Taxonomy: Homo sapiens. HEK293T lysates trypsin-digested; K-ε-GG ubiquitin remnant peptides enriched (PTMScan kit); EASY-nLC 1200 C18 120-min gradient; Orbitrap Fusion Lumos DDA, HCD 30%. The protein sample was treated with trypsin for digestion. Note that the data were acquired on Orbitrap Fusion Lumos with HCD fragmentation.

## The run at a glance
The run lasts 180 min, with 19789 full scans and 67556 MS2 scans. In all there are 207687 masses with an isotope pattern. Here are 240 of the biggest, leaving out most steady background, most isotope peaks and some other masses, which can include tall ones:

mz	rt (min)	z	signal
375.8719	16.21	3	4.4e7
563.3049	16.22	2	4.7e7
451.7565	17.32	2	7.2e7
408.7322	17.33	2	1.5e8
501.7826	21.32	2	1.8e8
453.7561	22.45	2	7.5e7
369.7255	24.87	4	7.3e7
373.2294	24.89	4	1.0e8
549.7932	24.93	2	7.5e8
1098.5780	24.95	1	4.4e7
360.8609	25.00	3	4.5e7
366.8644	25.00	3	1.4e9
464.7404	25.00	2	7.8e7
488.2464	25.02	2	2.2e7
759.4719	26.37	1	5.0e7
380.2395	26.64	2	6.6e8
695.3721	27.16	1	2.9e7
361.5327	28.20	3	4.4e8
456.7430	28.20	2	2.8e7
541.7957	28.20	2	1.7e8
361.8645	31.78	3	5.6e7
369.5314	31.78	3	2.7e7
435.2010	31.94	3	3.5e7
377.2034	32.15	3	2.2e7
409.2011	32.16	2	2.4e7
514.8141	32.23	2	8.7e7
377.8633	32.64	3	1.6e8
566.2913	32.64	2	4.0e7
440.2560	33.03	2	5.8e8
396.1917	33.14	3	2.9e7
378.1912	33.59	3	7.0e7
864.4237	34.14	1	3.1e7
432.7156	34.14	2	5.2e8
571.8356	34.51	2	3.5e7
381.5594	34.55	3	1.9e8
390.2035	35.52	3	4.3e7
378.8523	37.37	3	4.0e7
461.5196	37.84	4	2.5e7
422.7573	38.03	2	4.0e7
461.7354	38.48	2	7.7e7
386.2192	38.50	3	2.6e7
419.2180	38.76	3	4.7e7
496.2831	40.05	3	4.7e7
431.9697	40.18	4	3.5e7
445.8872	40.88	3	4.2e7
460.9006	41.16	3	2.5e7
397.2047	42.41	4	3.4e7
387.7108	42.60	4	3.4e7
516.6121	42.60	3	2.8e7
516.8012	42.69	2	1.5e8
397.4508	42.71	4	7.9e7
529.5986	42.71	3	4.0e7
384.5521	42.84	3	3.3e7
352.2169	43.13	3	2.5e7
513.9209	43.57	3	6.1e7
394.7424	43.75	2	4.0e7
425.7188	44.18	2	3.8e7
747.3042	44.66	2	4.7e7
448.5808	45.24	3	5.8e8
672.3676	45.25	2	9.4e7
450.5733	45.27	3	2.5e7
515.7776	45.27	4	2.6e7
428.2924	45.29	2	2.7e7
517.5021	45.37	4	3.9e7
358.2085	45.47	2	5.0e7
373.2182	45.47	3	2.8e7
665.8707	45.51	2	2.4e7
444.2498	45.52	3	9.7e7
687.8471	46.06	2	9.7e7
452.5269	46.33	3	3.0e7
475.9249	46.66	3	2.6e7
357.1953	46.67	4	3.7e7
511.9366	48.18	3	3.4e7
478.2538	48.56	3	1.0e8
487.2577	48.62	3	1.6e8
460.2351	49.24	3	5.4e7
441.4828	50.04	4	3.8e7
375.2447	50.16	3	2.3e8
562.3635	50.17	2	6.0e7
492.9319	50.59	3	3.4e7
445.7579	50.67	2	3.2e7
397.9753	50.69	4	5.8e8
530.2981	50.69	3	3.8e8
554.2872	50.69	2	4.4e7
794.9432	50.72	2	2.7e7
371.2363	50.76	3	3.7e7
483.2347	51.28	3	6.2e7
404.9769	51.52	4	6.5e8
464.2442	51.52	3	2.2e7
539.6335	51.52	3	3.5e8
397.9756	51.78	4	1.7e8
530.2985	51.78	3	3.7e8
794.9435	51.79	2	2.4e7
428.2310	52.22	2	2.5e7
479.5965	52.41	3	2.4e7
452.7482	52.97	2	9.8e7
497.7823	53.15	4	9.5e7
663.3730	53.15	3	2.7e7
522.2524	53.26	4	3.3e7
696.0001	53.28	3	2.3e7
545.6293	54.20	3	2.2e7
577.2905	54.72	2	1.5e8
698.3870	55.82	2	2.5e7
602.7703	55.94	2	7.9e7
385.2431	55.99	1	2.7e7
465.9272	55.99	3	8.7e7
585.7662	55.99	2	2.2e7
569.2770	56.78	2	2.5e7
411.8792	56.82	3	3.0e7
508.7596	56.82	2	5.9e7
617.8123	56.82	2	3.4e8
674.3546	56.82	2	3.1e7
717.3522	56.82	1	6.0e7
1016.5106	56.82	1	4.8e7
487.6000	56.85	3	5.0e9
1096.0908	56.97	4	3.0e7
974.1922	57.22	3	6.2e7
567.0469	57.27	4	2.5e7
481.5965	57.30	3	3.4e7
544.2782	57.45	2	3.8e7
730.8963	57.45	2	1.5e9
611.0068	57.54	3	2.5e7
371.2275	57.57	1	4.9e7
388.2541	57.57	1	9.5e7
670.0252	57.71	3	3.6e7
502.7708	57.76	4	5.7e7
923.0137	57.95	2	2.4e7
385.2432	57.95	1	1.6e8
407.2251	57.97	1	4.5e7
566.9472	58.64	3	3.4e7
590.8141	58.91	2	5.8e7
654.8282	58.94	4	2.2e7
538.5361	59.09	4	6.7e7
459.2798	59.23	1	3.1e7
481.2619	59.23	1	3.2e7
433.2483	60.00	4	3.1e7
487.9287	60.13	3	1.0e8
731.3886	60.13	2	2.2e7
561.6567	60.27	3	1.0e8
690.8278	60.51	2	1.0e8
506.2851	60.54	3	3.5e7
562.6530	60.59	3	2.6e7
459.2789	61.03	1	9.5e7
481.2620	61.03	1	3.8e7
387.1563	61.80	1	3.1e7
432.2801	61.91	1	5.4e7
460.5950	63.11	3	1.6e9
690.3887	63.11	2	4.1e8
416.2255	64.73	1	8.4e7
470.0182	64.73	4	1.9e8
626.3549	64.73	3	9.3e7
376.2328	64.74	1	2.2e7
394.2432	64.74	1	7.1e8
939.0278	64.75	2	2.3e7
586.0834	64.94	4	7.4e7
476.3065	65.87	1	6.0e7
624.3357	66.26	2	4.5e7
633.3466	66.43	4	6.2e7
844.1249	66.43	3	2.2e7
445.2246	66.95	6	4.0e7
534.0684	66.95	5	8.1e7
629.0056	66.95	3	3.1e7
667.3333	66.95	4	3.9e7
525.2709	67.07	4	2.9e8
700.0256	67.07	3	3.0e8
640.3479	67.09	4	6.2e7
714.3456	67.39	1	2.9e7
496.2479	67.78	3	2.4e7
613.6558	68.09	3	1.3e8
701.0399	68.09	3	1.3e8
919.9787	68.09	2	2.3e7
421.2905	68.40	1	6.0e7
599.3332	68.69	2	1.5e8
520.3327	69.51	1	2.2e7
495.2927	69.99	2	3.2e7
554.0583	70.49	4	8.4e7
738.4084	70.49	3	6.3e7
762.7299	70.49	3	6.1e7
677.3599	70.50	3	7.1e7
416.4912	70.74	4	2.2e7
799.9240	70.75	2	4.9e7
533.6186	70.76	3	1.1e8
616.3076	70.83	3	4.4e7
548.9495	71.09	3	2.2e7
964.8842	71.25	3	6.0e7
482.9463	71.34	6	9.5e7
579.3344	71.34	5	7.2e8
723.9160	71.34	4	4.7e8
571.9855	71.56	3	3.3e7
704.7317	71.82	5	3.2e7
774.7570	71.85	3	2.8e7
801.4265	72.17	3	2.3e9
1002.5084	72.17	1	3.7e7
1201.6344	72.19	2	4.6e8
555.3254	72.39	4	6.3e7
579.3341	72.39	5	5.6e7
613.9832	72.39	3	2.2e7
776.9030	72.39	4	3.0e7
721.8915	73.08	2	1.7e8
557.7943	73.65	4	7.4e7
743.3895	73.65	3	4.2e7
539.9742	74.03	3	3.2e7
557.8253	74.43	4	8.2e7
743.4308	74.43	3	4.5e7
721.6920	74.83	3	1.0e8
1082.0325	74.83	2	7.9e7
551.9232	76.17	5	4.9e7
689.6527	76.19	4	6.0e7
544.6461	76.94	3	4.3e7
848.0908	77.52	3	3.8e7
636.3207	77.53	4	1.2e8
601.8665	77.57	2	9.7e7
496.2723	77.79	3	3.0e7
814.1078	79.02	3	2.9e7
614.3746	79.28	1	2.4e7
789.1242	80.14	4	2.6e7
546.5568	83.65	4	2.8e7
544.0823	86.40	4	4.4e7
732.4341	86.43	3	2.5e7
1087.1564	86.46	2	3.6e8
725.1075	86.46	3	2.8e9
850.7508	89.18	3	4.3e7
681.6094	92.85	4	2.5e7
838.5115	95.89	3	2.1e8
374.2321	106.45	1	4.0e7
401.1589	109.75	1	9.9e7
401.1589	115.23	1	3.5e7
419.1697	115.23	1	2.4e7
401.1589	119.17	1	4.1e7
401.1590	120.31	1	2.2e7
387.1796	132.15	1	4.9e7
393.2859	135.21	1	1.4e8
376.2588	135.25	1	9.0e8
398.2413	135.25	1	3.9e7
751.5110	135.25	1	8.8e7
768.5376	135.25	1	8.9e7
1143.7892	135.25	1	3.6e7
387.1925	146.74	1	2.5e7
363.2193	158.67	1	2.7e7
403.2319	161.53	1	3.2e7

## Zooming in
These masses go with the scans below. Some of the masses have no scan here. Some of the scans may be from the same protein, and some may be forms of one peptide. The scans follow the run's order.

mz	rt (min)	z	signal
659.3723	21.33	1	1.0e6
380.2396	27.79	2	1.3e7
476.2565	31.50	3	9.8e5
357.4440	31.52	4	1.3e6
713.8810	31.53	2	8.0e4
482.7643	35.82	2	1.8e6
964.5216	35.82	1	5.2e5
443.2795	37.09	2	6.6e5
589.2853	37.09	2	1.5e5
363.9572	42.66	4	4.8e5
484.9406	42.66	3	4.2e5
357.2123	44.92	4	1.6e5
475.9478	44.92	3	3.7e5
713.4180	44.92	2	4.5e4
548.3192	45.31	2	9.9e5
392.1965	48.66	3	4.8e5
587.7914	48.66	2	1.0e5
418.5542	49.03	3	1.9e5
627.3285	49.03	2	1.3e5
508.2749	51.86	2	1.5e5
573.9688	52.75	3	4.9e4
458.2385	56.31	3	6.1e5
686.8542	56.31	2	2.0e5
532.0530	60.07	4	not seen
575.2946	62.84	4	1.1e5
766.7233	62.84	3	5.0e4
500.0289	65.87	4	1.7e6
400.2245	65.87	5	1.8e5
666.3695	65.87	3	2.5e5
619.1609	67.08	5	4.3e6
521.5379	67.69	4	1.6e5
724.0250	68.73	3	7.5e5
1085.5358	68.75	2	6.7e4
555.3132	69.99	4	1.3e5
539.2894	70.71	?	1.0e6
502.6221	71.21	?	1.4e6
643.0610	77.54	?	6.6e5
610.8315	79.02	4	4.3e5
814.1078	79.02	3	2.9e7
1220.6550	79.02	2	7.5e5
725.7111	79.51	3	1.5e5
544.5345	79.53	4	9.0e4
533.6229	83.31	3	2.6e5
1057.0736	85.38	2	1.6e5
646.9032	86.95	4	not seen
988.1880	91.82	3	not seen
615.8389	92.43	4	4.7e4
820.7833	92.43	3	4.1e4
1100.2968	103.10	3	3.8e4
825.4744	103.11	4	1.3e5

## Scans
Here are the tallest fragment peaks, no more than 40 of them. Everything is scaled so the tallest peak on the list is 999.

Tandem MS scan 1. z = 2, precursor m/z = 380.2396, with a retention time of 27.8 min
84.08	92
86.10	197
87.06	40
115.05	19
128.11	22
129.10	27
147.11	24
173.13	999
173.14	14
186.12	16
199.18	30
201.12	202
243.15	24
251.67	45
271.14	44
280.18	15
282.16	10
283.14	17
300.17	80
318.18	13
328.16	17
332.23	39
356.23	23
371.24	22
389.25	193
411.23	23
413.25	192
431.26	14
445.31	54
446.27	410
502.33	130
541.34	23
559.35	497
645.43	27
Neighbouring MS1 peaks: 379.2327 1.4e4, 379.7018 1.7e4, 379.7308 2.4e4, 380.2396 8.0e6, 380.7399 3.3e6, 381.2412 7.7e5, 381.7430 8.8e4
What each peak is:
Imm-K-NH3: 84.08
Imm-L/I: 86.10
Imm-N: 87.06
y1-H2O: 129.10
y1: 147.11
a2: 173.13
b2: 201.12
internal-NK: 243.15
y5++: 280.18
internal-GNK: 300.17
y3-H2O: 371.24
y3: 389.25
internal-LGNK: 413.25
y4: 446.27
y5: 559.35
Proposed peptides:
* SILGNKK, tentative, 45%
* SLGLTIR, speculative, 15%
Protein: Zinc finger protein 132 (ZNF132, P52740), if the peptide is right

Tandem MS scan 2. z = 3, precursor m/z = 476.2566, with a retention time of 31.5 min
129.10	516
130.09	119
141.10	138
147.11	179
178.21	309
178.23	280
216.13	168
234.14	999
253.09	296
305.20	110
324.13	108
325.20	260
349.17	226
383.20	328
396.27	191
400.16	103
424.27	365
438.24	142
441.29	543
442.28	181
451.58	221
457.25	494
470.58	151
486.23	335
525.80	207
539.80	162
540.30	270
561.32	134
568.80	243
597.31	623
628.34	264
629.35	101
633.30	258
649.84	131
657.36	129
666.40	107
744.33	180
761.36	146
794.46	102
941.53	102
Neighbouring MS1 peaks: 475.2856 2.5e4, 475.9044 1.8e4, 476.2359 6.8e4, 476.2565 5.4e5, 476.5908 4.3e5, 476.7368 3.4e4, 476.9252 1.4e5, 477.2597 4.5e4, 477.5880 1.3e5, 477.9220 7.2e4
What each peak is:
y1-H2O: 129.10
y1-NH3: 130.09
y1: 147.11
y2-H2O: 216.13
y2: 234.14
internal-HD: 253.09
b3: 325.20
y3: 349.17
a4: 396.27
internal-FHD: 400.16
b4: 424.27
precursor-NH3+++: 470.58
y4: 486.23
b8++: 539.80
b9++: 597.31
y5: 633.30
b5: 666.40
y6-NH3: 744.33
y6: 761.36
b6: 794.46
b7: 941.53
Proposed peptides:
* RPAVK(+114.04)QFHDSK, firm, 99%
Protein: Large ribosomal subunit protein eL20 (RPL18A, Q02543)

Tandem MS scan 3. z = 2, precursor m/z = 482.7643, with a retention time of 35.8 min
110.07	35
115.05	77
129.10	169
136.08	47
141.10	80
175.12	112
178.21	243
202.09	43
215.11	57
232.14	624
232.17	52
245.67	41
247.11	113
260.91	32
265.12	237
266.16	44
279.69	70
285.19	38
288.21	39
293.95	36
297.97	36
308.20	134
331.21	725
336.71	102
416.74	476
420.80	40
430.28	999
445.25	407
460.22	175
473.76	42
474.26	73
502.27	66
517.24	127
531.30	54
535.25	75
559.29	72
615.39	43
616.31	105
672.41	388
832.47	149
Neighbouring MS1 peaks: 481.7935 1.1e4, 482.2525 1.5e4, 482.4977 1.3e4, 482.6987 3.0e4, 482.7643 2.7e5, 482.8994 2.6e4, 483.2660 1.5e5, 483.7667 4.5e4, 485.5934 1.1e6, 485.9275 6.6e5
What each peak is:
Imm-Y: 136.08
y1: 175.12
y2-NH3: 215.11
y2: 232.14
a2: 265.12
y3: 331.21
y5++: 336.71
y4: 430.28
precursor-H2O++: 473.76
b3-H2O: 517.24
b3: 535.25
b4-H2O: 616.31
y5: 672.41
Proposed peptides:
* EYK(+114.04)VVGR, firm, 99%
Protein: Large ribosomal subunit protein eL20 (RPL18A, Q02543)

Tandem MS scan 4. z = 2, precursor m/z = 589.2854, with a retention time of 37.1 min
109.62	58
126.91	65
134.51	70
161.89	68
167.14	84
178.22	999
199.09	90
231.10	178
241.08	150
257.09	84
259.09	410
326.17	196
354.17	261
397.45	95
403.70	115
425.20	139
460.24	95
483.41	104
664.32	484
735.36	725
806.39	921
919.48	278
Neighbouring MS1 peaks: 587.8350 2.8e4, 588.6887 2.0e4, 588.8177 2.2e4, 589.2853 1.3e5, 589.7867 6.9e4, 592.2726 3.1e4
What each peak is:
a2: 231.10
b2-H2O: 241.08
b2: 259.09
b3-H2O: 354.17
y6++: 403.70
b4-H2O: 425.20
y4: 664.32
y5: 735.36
y6: 806.39
y7: 919.48
Proposed peptides:
* EEIAASK(+114.04)C(+57.02)R, firm, 99%
Protein: Large ribosomal subunit protein eL20 (RPL18A, Q02543)

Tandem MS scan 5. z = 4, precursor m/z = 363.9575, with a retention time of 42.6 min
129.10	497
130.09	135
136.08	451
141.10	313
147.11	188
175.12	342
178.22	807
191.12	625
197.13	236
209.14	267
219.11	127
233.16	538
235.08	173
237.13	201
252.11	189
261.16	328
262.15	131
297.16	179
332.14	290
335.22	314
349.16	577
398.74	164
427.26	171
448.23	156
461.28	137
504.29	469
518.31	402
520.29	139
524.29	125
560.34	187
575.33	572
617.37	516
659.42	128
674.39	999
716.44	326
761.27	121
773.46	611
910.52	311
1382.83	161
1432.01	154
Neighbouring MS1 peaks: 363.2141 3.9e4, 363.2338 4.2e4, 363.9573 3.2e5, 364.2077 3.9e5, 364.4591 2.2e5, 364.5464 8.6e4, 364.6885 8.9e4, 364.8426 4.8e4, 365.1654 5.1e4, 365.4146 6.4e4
What each peak is:
y1: 175.12
a2: 233.16
b2: 261.16
y2: 262.15
internal-PNH: 349.16
internal-PNHV: 448.23
y3: 504.29
y4: 575.33
y5: 674.39
y6: 773.46
y7: 910.52
Proposed peptides:
* IFAPNHVVAK(+114.04)SR, firm, 99%
Protein: Large ribosomal subunit protein eL20 (RPL18A, Q02543)

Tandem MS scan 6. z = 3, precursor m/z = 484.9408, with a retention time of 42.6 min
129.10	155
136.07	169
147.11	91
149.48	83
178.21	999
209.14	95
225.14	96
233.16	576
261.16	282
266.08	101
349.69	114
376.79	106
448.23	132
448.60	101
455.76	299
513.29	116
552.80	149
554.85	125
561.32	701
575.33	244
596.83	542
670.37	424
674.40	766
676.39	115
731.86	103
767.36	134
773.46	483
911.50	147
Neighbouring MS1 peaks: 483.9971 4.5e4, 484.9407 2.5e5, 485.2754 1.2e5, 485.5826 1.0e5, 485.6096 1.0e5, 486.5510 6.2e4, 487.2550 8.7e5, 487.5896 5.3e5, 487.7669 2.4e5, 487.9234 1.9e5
The same neutral mass as scan 5, in a different charge state and at about the same time. Recurring here: scan 5's b2, y4, y5 and y6.
What each peak is:
a2: 233.16
b2: 261.16
y7++: 455.76
y9-NH3++: 552.80
y9++: 561.32
y4: 575.33
y10++: 596.83
y11++: 670.37
y5: 674.40
y6: 773.46
Proposed peptides:
* IFAPNHVVAK(+114.04)SR, firm, 99%
Protein: Large ribosomal subunit protein eL20 (RPL18A, Q02543)

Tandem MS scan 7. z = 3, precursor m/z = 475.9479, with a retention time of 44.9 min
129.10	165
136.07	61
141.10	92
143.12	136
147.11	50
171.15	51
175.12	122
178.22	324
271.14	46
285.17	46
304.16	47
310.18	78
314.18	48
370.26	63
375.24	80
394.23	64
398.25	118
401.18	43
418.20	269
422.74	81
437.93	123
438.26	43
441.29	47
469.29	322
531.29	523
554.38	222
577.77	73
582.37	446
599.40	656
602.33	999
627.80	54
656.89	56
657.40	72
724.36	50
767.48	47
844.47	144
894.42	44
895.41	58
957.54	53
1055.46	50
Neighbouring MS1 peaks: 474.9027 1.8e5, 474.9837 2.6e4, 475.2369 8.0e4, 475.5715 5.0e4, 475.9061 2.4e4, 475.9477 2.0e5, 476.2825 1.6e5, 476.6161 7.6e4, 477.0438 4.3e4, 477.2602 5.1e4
What each peak is:
y1: 175.12
b2: 285.17
y2: 304.16
internal-K(+114.04)A: 314.18
a3: 370.26
b3: 398.25
y3-NH3: 401.18
y3: 418.20
y6++: 422.74
a4: 441.29
b4: 469.29
y4: 531.29
a5: 554.38
b5: 582.37
y5: 602.33
y6: 844.47
y7: 957.54
Proposed peptides:
* RQLALK(+114.04)ALNER, firm, 99%
Protein: Transmembrane protein 115 (TMEM115, Q12893)

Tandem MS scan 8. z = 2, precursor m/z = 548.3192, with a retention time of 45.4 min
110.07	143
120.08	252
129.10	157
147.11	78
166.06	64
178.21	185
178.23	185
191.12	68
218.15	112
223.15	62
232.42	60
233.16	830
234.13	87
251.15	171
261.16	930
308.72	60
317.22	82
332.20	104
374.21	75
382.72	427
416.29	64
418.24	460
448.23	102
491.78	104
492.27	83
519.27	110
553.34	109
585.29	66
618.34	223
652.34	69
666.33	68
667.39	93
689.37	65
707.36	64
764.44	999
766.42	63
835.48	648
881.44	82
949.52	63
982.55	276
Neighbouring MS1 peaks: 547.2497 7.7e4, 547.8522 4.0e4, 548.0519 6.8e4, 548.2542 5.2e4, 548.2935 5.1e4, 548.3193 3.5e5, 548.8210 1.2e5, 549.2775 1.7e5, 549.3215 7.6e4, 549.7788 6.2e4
Against scan 6, the neutral mass is about 357.18 Da lighter. Shared peaks include that scan's b2. Moved by the same mass, divided by the ion's charge: that scan's y4 to 218.15 (y2 here), y5 to 317.22 (y3 here), y6 to 416.29 (y4 here), y9++ to 382.72 (y7++ here), y10++ to 418.24 (y8++ here).
What each peak is:
Imm-H: 110.07
Imm-F: 120.08
y1-H2O: 129.10
y1: 147.11
y2: 218.15
a2: 233.16
b2: 261.16
y3: 317.22
b3: 332.20
y7-NH3++: 374.21
y7++: 382.72
y4: 416.29
y8++: 418.24
internal-PNHV: 448.23
y9++: 491.78
y5: 553.34
internal-PNHVVA: 618.34
y6: 667.39
y7: 764.44
y8: 835.48
b9: 949.52
y9: 982.55
Proposed peptides:
* IFAPNHVVAK, firm, 99%
Protein: Large ribosomal subunit protein eL20 (RPL18A, Q02543)

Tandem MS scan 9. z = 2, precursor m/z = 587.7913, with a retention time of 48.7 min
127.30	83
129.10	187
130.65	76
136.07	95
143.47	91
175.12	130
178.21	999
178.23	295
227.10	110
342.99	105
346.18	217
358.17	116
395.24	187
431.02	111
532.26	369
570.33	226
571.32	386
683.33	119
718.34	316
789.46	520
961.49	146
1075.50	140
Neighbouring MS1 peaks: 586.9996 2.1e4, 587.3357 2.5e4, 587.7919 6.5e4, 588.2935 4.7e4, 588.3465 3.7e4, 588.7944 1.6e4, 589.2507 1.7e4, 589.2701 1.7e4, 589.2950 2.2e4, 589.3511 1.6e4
What each peak is:
y1: 175.12
y3: 346.18
y4: 532.26
y5: 718.34
y7: 1075.50
Proposed peptides:
* VDK(+114.04)WWGNR, firm, 99%
Protein: Large ribosomal subunit protein uL6 (RPL9, P32969)

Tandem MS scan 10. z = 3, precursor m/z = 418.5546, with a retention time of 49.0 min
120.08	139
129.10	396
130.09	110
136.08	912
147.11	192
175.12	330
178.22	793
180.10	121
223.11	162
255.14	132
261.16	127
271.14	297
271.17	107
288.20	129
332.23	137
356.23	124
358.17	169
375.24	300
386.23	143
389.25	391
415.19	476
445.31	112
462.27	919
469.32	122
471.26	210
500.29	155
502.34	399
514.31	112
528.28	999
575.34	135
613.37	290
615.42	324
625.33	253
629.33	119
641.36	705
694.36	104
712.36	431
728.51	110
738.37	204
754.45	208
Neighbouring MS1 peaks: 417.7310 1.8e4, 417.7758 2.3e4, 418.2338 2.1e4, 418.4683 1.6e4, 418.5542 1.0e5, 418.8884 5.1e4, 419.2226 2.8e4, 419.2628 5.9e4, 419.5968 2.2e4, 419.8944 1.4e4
What each peak is:
Imm-Y: 136.08
y1: 175.12
y2: 288.20
b2: 358.17
y3: 375.24
y4: 462.27
b3: 471.26
y5: 625.33
b5: 629.33
y6-H2O: 694.36
y6: 712.36
Proposed peptides:
* DK(+114.04)IASYSSLR, firm, 99%
Protein: Integrator complex assembly factor BRAT1 (BRAT1, Q6PJG6)

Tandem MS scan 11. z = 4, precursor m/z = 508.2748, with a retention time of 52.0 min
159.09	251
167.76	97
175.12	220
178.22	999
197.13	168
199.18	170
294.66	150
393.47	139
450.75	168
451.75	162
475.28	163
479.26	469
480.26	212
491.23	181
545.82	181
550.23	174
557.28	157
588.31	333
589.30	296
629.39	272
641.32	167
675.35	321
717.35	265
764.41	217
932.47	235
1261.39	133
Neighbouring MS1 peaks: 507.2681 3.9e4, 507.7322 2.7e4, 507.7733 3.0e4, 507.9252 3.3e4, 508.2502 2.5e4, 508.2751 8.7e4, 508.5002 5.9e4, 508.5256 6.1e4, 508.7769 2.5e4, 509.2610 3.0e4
What each peak is: nothing assigned
Proposed peptides: none found

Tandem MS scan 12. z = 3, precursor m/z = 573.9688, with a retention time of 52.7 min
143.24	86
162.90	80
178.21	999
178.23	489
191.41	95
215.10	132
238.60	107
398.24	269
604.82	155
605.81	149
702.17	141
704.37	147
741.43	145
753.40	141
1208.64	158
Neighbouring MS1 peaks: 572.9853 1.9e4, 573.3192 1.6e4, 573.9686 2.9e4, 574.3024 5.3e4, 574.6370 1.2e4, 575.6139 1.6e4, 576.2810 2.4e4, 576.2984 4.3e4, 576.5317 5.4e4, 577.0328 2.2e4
What each peak is:
b2: 215.10
y4: 398.24
y11++: 604.82
y14++: 753.40
y11: 1208.64
Proposed peptides:
* VDSPLPSDK(+114.04)APTPPGK, tentative, 60%
Protein: Transmembrane protein 115 (TMEM115, Q12893), if the peptide is right

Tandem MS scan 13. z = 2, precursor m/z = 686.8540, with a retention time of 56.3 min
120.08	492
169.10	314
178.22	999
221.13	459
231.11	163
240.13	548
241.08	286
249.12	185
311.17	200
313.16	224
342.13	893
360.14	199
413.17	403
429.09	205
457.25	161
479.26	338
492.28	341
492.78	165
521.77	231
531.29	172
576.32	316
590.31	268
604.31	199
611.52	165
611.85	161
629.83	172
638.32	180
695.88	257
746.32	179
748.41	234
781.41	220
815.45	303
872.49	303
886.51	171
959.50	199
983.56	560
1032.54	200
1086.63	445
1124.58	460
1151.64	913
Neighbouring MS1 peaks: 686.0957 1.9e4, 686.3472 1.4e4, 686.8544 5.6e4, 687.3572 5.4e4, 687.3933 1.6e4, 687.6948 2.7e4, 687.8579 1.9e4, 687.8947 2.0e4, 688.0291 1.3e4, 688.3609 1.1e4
What each peak is:
Imm-F: 120.08
a2: 221.13
b2-H2O: 231.11
b2: 249.12
y2: 313.16
b8-H2O++: 521.77
b9++: 604.31
b5: 748.41
y6: 781.41
b7: 959.50
y8: 1124.58
Proposed peptides:
* FTTK(+114.04)RPNTFF, firm, 99%
Protein: Large ribosomal subunit protein eL20 (RPL18A, Q02543)

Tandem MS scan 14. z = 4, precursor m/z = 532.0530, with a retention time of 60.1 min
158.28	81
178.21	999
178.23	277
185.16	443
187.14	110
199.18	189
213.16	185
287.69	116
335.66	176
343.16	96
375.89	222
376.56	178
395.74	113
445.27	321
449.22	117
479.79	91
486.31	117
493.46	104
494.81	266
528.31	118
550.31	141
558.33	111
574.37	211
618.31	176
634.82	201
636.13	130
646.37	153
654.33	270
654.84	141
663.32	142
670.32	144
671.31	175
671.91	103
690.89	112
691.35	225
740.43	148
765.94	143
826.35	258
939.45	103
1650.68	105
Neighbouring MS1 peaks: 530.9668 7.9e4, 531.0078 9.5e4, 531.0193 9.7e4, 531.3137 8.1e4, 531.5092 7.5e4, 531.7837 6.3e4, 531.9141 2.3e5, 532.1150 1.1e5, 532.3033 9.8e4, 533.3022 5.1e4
What each peak is:
y4++: 287.69
b5++: 335.66
b7++: 449.22
y4: 574.37
b11-H2O++: 654.33
b11++: 663.32
b5: 670.32
y11++: 671.91
Proposed peptides:
* RDFNHINVELSLLGK(+114.04)KK, tentative, 50%
* RDFNHINVELSLLGKK(+114.04)K, speculative, 25%
* RDFNHINVELSLLGKKK(+114.04), speculative, 10%
Protein: Large ribosomal subunit protein uL6 (RPL9, P32969)

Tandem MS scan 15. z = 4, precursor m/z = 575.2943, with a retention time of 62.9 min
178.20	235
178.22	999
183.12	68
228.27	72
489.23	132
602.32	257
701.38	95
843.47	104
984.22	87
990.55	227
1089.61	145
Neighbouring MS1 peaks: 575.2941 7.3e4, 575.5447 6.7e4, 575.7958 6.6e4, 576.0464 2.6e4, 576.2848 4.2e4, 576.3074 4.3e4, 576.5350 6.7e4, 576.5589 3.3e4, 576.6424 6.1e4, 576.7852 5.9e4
What each peak is:
b5: 489.23
b6: 602.32
b7: 701.38
y6: 843.47
y7: 990.55
y8: 1089.61
Proposed peptides:
* KSSGEIVYC(+57.02)GQVFEK(+114.04)SPLR, good, 90%
Protein: Large ribosomal subunit protein eL20 (RPL18A, Q02543)

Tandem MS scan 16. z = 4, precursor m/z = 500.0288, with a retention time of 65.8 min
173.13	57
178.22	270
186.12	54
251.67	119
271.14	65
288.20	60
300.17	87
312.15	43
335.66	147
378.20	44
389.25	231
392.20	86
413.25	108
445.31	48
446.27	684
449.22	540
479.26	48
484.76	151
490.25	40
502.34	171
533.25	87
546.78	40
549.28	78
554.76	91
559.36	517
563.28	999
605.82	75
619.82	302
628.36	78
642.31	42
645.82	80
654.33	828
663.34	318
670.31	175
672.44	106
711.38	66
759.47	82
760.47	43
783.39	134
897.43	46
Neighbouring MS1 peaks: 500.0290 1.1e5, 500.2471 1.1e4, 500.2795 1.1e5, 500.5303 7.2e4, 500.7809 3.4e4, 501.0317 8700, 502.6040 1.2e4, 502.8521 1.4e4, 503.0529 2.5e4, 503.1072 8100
What each peak is:
internal-GK(+114.04): 300.17
b5++: 335.66
y2: 389.25
b6++: 392.20
internal-LGK(+114.04): 413.25
y3: 446.27
b7++: 449.22
b4: 533.25
b9-NH3++: 554.76
y4: 559.36
b9++: 563.28
b10++: 619.82
a5: 642.31
b11-H2O++: 654.33
b11++: 663.34
b5: 670.31
y5: 672.44
y6: 759.47
b6: 783.39
b7: 897.43
Proposed peptides:
* RDFNHINVELSLLGK(+114.04)K, firm, 98%
Protein: Large ribosomal subunit protein uL6 (RPL9, P32969)

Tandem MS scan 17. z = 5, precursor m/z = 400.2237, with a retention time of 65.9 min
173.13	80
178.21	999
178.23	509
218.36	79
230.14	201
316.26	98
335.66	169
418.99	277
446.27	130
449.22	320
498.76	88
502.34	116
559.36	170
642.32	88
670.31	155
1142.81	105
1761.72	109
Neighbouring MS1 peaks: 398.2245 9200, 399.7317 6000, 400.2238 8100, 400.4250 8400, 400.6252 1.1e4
Same neutral mass as scan 16, in a different charge state and at about the same time. The peaks in common include scan 16's b5, b5++, b7++, y3 and y4.
What each peak is:
b5++: 335.66
y3: 446.27
b7++: 449.22
b8++: 498.76
y4: 559.36
b5: 670.31
Proposed peptides:
* RDFNHINVELSLLGK(+114.04)K, good, 85%
Protein: Large ribosomal subunit protein uL6 (RPL9, P32969)

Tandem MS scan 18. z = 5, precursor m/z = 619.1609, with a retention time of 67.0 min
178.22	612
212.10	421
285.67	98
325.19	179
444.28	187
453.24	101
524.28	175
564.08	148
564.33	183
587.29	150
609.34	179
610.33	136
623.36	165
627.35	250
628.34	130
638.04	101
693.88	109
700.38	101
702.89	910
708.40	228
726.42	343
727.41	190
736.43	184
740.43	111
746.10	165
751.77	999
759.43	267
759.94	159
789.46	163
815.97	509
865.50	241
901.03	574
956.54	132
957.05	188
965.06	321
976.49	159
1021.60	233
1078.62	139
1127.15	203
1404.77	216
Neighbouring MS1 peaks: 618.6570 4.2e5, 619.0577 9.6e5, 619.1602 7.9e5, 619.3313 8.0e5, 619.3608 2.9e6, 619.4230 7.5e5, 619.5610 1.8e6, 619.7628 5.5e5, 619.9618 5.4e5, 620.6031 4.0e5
What each peak is:
internal-PN: 212.10
internal-LPN: 325.19
internal-PNIQ: 453.24
internal-PNIQA: 524.28
b7-H2O: 609.34
internal-PNIQAV: 623.36
b7: 627.35
y11-H2O++: 693.88
y11++: 702.89
b8-H2O: 708.40
b8: 726.42
y19+++: 751.77
y12++: 759.43
y20+++: 789.46
y13++: 815.97
y14++: 865.50
y15++: 901.03
y16-NH3++: 956.54
y16-NH3++ isotope: 957.05
y16++: 965.06
y17++: 1021.60
y18++: 1078.62
y19++: 1127.15
y11: 1404.77
Proposed peptides:
* VTIAQGGVLPNIQAVLLPKKTESHHKAK(+114.04), speculative, 30%
* VTIAQGGVLPNIQAVLLPKKTESHHK(+114.04)AK, speculative, 20%
* VTIAQGGVLPNIQAVLLPKK(+114.04)TESHHKAK, speculative, 20%
* VTIAQGGVLPNIQAVLLPK(+114.04)KTESHHKAK, speculative, 20%
Protein: Histone H2A type 2-A (H2AC18, Q6FI13) (or a close relative)

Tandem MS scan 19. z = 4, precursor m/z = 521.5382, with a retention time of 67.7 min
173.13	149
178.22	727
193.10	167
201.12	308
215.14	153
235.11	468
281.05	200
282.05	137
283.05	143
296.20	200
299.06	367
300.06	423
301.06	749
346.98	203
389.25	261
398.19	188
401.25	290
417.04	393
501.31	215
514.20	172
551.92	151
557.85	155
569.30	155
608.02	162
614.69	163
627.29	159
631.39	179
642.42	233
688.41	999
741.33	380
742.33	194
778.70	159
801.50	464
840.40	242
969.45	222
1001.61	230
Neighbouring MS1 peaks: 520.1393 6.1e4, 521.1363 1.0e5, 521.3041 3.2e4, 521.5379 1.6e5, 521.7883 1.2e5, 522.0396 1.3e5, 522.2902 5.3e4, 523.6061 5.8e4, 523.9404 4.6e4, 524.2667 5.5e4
What each peak is:
internal-LS-CO: 173.13
internal-LS: 201.12
a2: 235.11
y2: 389.25
y5++: 401.25
y7++: 501.31
b4: 514.20
y8++: 557.85
b5: 627.29
y3: 631.39
y4: 688.41
b6: 741.33
y5: 801.50
b7: 840.40
b8: 969.45
y7: 1001.61
Proposed peptides:
* DFNHINVELSLLGK(+114.04)K(+114.04)K, good, 90%
Protein: Large ribosomal subunit protein uL6 (RPL9, P32969)

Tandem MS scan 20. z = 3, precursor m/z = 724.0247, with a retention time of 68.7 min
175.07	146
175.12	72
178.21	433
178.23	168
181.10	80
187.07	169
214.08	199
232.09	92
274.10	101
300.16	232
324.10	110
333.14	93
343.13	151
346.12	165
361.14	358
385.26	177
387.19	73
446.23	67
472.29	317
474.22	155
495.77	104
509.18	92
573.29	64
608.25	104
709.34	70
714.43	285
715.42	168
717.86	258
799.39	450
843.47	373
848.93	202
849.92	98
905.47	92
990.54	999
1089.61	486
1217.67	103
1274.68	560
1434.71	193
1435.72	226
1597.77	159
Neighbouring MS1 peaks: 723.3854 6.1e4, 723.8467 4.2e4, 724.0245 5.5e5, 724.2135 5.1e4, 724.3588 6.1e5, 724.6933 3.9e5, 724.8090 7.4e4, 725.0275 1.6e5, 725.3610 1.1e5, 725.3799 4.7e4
Compared with scan 15, this peptide measures about 128.10 Da lighter. Recurring here: scan 15's y6, y7 and y8. Shifted by that mass: scan 15's b5 to 361.14 (b4 here), b6 to 474.22 (b5 here), b7 to 573.29 (b6 here).
What each peak is:
b2: 175.07
y1: 175.12
internal-GE: 187.07
b3-H2O: 214.08
b3: 232.09
internal-SGE: 274.10
internal-GEI: 300.16
internal-YC(+57.02): 324.10
a4: 333.14
b4-H2O: 343.13
internal-C(+57.02)GQ: 346.12
b4: 361.14
y3: 385.26
internal-SGEI: 387.19
a5: 446.23
y4: 472.29
b5: 474.22
y7++: 495.77
internal-YC(+57.02)GQ: 509.18
b6: 573.29
y11-NH3++: 709.34
y5: 714.43
y11++: 717.86
y12++: 799.39
y6: 843.47
y13++: 848.93
y14++: 905.47
y7: 990.54
y8: 1089.61
y9: 1217.67
y10: 1274.68
y11: 1434.71
y11 isotope: 1435.72
y12: 1597.77
Proposed peptides:
* SSGEIVYC(+57.02)GQVFEK(+114.04)SPLR, firm, 99%
Protein: Large ribosomal subunit protein eL20 (RPL18A, Q02543)

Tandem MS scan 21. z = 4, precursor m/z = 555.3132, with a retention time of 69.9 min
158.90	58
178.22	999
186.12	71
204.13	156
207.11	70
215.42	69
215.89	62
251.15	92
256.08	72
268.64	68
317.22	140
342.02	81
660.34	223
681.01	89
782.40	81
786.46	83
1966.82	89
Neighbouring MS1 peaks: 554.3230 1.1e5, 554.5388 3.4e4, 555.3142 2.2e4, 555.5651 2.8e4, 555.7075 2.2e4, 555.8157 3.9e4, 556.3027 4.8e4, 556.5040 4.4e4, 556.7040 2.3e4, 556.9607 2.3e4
What each peak is:
y2-H2O: 186.12
y2: 204.13
b2: 251.15
y3: 317.22
b11++: 660.34
Proposed peptides:
* HLQLAIRNDEELNK(+114.04)LLGK, tentative, 60%
Protein: Histone H2A type 2-A (H2AC18, Q6FI13) (or a close relative), if the peptide is right

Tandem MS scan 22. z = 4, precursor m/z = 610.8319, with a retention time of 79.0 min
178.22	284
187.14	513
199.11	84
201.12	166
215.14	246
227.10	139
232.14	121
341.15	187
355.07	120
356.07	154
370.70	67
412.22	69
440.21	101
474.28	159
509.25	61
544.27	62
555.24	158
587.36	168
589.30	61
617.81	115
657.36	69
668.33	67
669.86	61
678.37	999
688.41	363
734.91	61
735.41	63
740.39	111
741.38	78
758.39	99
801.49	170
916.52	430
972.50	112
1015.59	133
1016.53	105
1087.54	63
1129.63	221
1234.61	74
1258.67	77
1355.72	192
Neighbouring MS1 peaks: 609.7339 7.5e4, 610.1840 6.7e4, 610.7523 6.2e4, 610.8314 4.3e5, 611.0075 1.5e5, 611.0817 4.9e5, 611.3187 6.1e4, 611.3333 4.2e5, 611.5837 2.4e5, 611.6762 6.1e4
What each peak is:
a2: 187.14
internal-PE-CO: 199.11
internal-LS: 201.12
b2: 215.14
internal-PE: 227.10
y2: 232.14
internal-PEN: 341.15
internal-PENV: 440.21
y3: 474.28
internal-PENVD: 555.24
y4: 587.36
b6: 657.36
internal-PENVDI: 668.33
y11-NH3++: 669.86
y11++: 678.37
y5: 688.41
y12++: 734.91
y12++ isotope: 735.41
b7-H2O: 740.39
b7-NH3: 741.38
y6: 801.49
y7: 916.52
b9: 972.50
y8: 1015.59
y9: 1129.63
y10: 1258.67
y11: 1355.72
Proposed peptides:
* TILSNQTVDIPENVDITLK(+114.04)GR, firm, 99%
Protein: Large ribosomal subunit protein uL6 (RPL9, P32969)

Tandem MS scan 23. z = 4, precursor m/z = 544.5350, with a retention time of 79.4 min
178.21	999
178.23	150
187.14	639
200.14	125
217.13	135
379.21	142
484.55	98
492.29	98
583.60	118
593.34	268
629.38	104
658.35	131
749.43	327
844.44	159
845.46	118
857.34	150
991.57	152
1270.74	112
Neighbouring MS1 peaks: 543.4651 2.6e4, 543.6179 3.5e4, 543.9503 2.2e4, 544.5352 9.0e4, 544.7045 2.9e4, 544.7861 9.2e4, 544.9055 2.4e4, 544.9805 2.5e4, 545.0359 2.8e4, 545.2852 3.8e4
What each peak is:
a2: 187.14
y3: 379.21
y4: 492.29
y5: 593.34
y7: 749.43
y8: 991.57
Proposed peptides:
* TIC(+57.02)SHVQNMIK(+114.04)GVTLGFR, good, 90%
Protein: Large ribosomal subunit protein uL6 (RPL9, P32969)

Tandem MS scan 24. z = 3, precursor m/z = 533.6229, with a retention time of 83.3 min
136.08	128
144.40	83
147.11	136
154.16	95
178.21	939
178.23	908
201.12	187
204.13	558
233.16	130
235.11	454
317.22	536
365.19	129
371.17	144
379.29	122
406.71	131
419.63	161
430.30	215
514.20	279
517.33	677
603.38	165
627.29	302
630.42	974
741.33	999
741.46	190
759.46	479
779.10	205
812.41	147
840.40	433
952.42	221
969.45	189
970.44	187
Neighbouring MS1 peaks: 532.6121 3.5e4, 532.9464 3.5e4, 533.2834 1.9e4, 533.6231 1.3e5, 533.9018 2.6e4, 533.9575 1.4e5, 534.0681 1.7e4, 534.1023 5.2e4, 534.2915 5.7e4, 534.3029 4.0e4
Relative to scan 19, the neutral mass is about 484.28 Da lighter. Shared peaks include that scan's b4, b5, b6, b7 and b8. Shifted by that mass: scan 19's y3 to 147.11 (y1 here), y4 to 204.13 (y2 here), y5 to 317.22 (y3 here), y7 to 517.33 (y5 here).
What each peak is:
y1: 147.11
internal-LS: 201.12
y2: 204.13
a2: 235.11
y3: 317.22
internal-NHI: 365.19
b6++: 371.17
y4: 430.30
b4: 514.20
y5: 517.33
b5: 627.29
y6: 630.42
b6: 741.33
y7-H2O: 741.46
y7: 759.46
b7: 840.40
b8-NH3: 952.42
b8: 969.45
Proposed peptides:
* DFNHINVELSLLGK, firm, 99%
Protein: Large ribosomal subunit protein uL6 (RPL9, P32969)

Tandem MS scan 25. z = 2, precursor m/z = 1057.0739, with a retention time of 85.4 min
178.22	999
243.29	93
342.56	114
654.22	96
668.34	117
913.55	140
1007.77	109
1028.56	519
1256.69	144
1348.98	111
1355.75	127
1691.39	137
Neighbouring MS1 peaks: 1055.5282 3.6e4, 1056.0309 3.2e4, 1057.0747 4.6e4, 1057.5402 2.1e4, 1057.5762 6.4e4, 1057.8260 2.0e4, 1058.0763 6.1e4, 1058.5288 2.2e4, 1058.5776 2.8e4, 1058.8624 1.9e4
What each peak is:
y9: 1028.56
y11: 1256.69
y12: 1355.75
Proposed peptides:
* TILSNQTVDIPENVDITLK, tentative, 60%
Protein: Large ribosomal subunit protein uL6 (RPL9, P32969), if the peptide is right

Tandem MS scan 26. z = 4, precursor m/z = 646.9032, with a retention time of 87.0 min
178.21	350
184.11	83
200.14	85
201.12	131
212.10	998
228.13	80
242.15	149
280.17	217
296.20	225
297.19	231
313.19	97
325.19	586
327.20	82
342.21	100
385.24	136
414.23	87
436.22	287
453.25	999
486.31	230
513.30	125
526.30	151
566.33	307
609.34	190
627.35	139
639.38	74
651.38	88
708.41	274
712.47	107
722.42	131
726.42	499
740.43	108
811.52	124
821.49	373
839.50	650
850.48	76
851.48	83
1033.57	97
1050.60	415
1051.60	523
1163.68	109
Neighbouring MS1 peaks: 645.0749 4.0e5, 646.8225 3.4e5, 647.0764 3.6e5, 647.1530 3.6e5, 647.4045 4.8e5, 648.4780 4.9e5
What each peak is:
y3: 486.31
y5: 712.47
Proposed peptides:
* LLGKVTIAQGGVLPNIQAVLLPKK(+114.04), tentative, 55%
Protein: Histone H2A type 2-A (H2AC18, Q6FI13) (or a close relative), if the peptide is right

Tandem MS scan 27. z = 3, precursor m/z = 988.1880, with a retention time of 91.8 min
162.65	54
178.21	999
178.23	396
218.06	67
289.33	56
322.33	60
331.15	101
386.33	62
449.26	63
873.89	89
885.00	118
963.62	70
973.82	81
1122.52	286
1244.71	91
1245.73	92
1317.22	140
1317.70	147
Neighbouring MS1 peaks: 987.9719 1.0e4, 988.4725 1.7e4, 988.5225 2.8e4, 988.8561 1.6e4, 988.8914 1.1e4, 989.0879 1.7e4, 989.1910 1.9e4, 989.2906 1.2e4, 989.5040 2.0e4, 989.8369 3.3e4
What each peak is:
b2: 218.06
b3: 331.15
y16++: 885.00
y12: 1244.71
Proposed peptides:
* C(+57.02)GLPLFYQSQPK(+114.04)NAPVTFIVDGAVVK, speculative, 35%
* C(+57.02)GLPLFYQSQPKNAPVTFIVDGAVVK(+114.04), speculative, 25%
Protein: STING ER exit protein (STEEP1, Q9H5V9), if the peptide is right

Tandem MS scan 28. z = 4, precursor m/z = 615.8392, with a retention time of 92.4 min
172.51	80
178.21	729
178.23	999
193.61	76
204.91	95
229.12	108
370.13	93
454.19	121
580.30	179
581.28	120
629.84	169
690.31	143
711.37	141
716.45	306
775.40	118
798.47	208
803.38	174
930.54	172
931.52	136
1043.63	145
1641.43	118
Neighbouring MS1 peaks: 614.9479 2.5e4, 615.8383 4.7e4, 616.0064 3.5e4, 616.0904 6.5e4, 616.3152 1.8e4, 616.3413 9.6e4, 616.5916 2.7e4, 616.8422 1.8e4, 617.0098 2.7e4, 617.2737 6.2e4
What each peak is:
y3-NH3++: 193.61
y10++: 580.30
y11++: 629.84
y6: 690.31
y12++: 711.37
y13++: 775.40
b6: 798.47
y7: 803.38
Proposed peptides:
* LK(+114.04)TVLELQYVLDKLGDDEVR, good, 90%
Protein: Caprin-1 (CAPRIN1, Q14444)

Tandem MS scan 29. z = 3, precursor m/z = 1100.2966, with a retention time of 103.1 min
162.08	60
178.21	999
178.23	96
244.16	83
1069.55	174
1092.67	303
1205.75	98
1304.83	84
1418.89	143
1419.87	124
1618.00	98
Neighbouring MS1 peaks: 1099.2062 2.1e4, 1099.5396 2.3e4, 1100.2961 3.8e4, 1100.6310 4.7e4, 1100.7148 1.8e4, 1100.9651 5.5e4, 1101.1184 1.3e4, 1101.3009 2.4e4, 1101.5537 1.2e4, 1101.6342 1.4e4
What each peak is:
y2: 244.16
b9: 1069.55
y10: 1092.67
y11: 1205.75
y12: 1304.83
y14: 1418.89
y16: 1618.00
Proposed peptides:
* NDEELNKLLGK(+114.04)VTIAQGGVLPNIQAVLLPK, tentative, 55%
Protein: Histone H2A type 2-A (H2AC18, Q6FI13) (or a close relative), if the peptide is right

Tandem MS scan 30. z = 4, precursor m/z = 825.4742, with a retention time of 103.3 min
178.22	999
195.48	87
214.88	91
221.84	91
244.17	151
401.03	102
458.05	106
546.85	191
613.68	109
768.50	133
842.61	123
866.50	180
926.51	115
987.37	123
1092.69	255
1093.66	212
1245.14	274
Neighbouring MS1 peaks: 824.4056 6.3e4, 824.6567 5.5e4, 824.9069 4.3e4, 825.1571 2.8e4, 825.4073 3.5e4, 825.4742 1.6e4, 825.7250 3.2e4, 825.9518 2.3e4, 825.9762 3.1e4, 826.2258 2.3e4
What each peak is:
y2: 244.17
y10++: 546.85
y7: 768.50
y10: 1092.69
Proposed peptides:
* NDEELNK(+114.04)LLGKVTIAQGGVLPNIQAVLLPK, speculative, 30%
* NDEELNKLLGK(+114.04)VTIAQGGVLPNIQAVLLPK, speculative, 30%
Protein: Histone H2A type 2-A (H2AC18, Q6FI13) (or a close relative), if the peptide is right

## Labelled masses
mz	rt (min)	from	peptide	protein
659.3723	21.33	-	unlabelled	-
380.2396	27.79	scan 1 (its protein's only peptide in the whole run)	SILGNKK (only a guess)	ZNF132, if the peptide is right (rests on one peptide)
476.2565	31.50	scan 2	RPAVK(+114.04)QFHDSK	RPL18A
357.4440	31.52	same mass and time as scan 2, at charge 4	RPAVK(+114.04)QFHDSK	RPL18A
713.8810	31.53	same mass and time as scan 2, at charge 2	RPAVK(+114.04)QFHDSK	RPL18A
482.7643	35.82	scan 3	EYK(+114.04)VVGR	RPL18A
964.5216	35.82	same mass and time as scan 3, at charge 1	EYK(+114.04)VVGR	RPL18A
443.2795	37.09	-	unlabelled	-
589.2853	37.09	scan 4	EEIAASK(+114.04)C(+57.02)R	RPL18A
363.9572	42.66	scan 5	IFAPNHVVAK(+114.04)SR	RPL18A
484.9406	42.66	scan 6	IFAPNHVVAK(+114.04)SR	RPL18A
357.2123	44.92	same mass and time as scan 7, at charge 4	RQLALK(+114.04)ALNER	TMEM115
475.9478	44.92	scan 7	RQLALK(+114.04)ALNER	TMEM115
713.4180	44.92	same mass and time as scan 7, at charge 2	RQLALK(+114.04)ALNER	TMEM115
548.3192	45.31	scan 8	IFAPNHVVAK	RPL18A
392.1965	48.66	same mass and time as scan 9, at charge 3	VDK(+114.04)WWGNR	RPL9
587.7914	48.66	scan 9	VDK(+114.04)WWGNR	RPL9
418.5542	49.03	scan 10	DK(+114.04)IASYSSLR	BRAT1
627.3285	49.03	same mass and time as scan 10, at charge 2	DK(+114.04)IASYSSLR	BRAT1
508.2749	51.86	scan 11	unlabelled	-
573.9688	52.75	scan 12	VDSPLPSDK(+114.04)APTPPGK (uncertain)	TMEM115, if the peptide is right
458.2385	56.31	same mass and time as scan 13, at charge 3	FTTK(+114.04)RPNTFF	RPL18A
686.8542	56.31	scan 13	FTTK(+114.04)RPNTFF	RPL18A
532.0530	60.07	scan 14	RDFNHINVELSLLGK(+114.04)KK (site uncertain)	RPL9
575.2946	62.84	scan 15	KSSGEIVYC(+57.02)GQVFEK(+114.04)SPLR	RPL18A
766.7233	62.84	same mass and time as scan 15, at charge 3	KSSGEIVYC(+57.02)GQVFEK(+114.04)SPLR	RPL18A
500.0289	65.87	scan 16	RDFNHINVELSLLGK(+114.04)K	RPL9
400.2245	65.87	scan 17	RDFNHINVELSLLGK(+114.04)K	RPL9
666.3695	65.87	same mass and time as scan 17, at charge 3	RDFNHINVELSLLGK(+114.04)K	RPL9
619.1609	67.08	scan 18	VTIAQGGVLPNIQAVLLPKKTESHHKAK(+114.04) (site uncertain)	H2AC18 (or a close relative)
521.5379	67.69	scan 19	DFNHINVELSLLGK(+114.04)K(+114.04)K	RPL9
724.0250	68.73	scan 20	SSGEIVYC(+57.02)GQVFEK(+114.04)SPLR	RPL18A
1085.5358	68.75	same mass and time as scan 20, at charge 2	SSGEIVYC(+57.02)GQVFEK(+114.04)SPLR	RPL18A
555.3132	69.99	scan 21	HLQLAIRNDEELNK(+114.04)LLGK (uncertain)	H2AC18 (or a close relative), if the peptide is right
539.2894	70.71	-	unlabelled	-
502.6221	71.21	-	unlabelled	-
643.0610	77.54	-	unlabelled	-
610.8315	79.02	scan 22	TILSNQTVDIPENVDITLK(+114.04)GR	RPL9
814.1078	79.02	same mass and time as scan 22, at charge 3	TILSNQTVDIPENVDITLK(+114.04)GR	RPL9
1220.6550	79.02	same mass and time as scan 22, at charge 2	TILSNQTVDIPENVDITLK(+114.04)GR	RPL9
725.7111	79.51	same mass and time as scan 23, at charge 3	TIC(+57.02)SHVQNMIK(+114.04)GVTLGFR	RPL9
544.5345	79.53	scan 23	TIC(+57.02)SHVQNMIK(+114.04)GVTLGFR	RPL9
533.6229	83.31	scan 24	DFNHINVELSLLGK	RPL9
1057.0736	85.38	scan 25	TILSNQTVDIPENVDITLK (uncertain)	RPL9, if the peptide is right
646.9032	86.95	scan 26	LLGKVTIAQGGVLPNIQAVLLPKK(+114.04) (uncertain)	H2AC18 (or a close relative), if the peptide is right
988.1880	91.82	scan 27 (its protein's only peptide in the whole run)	C(+57.02)GLPLFYQSQPK(+114.04)NAPVTFIVDGAVVK (only a guess)	STEEP1, if the peptide is right (rests on one peptide)
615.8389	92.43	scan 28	LK(+114.04)TVLELQYVLDKLGDDEVR	CAPRIN1
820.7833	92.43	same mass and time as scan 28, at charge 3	LK(+114.04)TVLELQYVLDKLGDDEVR	CAPRIN1
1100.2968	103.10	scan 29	NDEELNKLLGK(+114.04)VTIAQGGVLPNIQAVLLPK (uncertain)	H2AC18 (or a close relative), if the peptide is right
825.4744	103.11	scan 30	NDEELNK(+114.04)LLGKVTIAQGGVLPNIQAVLLPK (only a guess)	H2AC18 (or a close relative), if the peptide is right

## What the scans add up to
- Scans 2, 3, 4, 5, 6, 8, 13, 15 and 20: 8 peptides of Large ribosomal subunit protein eL20 (RPL18A, Q02543). These scans cover residues 9-15, 32-43, 56-74, 130-149 and 167-176 of its 176 residues.
- Scans 9, 14, 16, 17, 19, 22, 23 and 24: 7 peptides of Large ribosomal subunit protein uL6 (RPL9, P32969). These scans cover residues 3-23, 36-52, 57-64 and 72-89 of its 192 residues. Scan 25 may belong here too.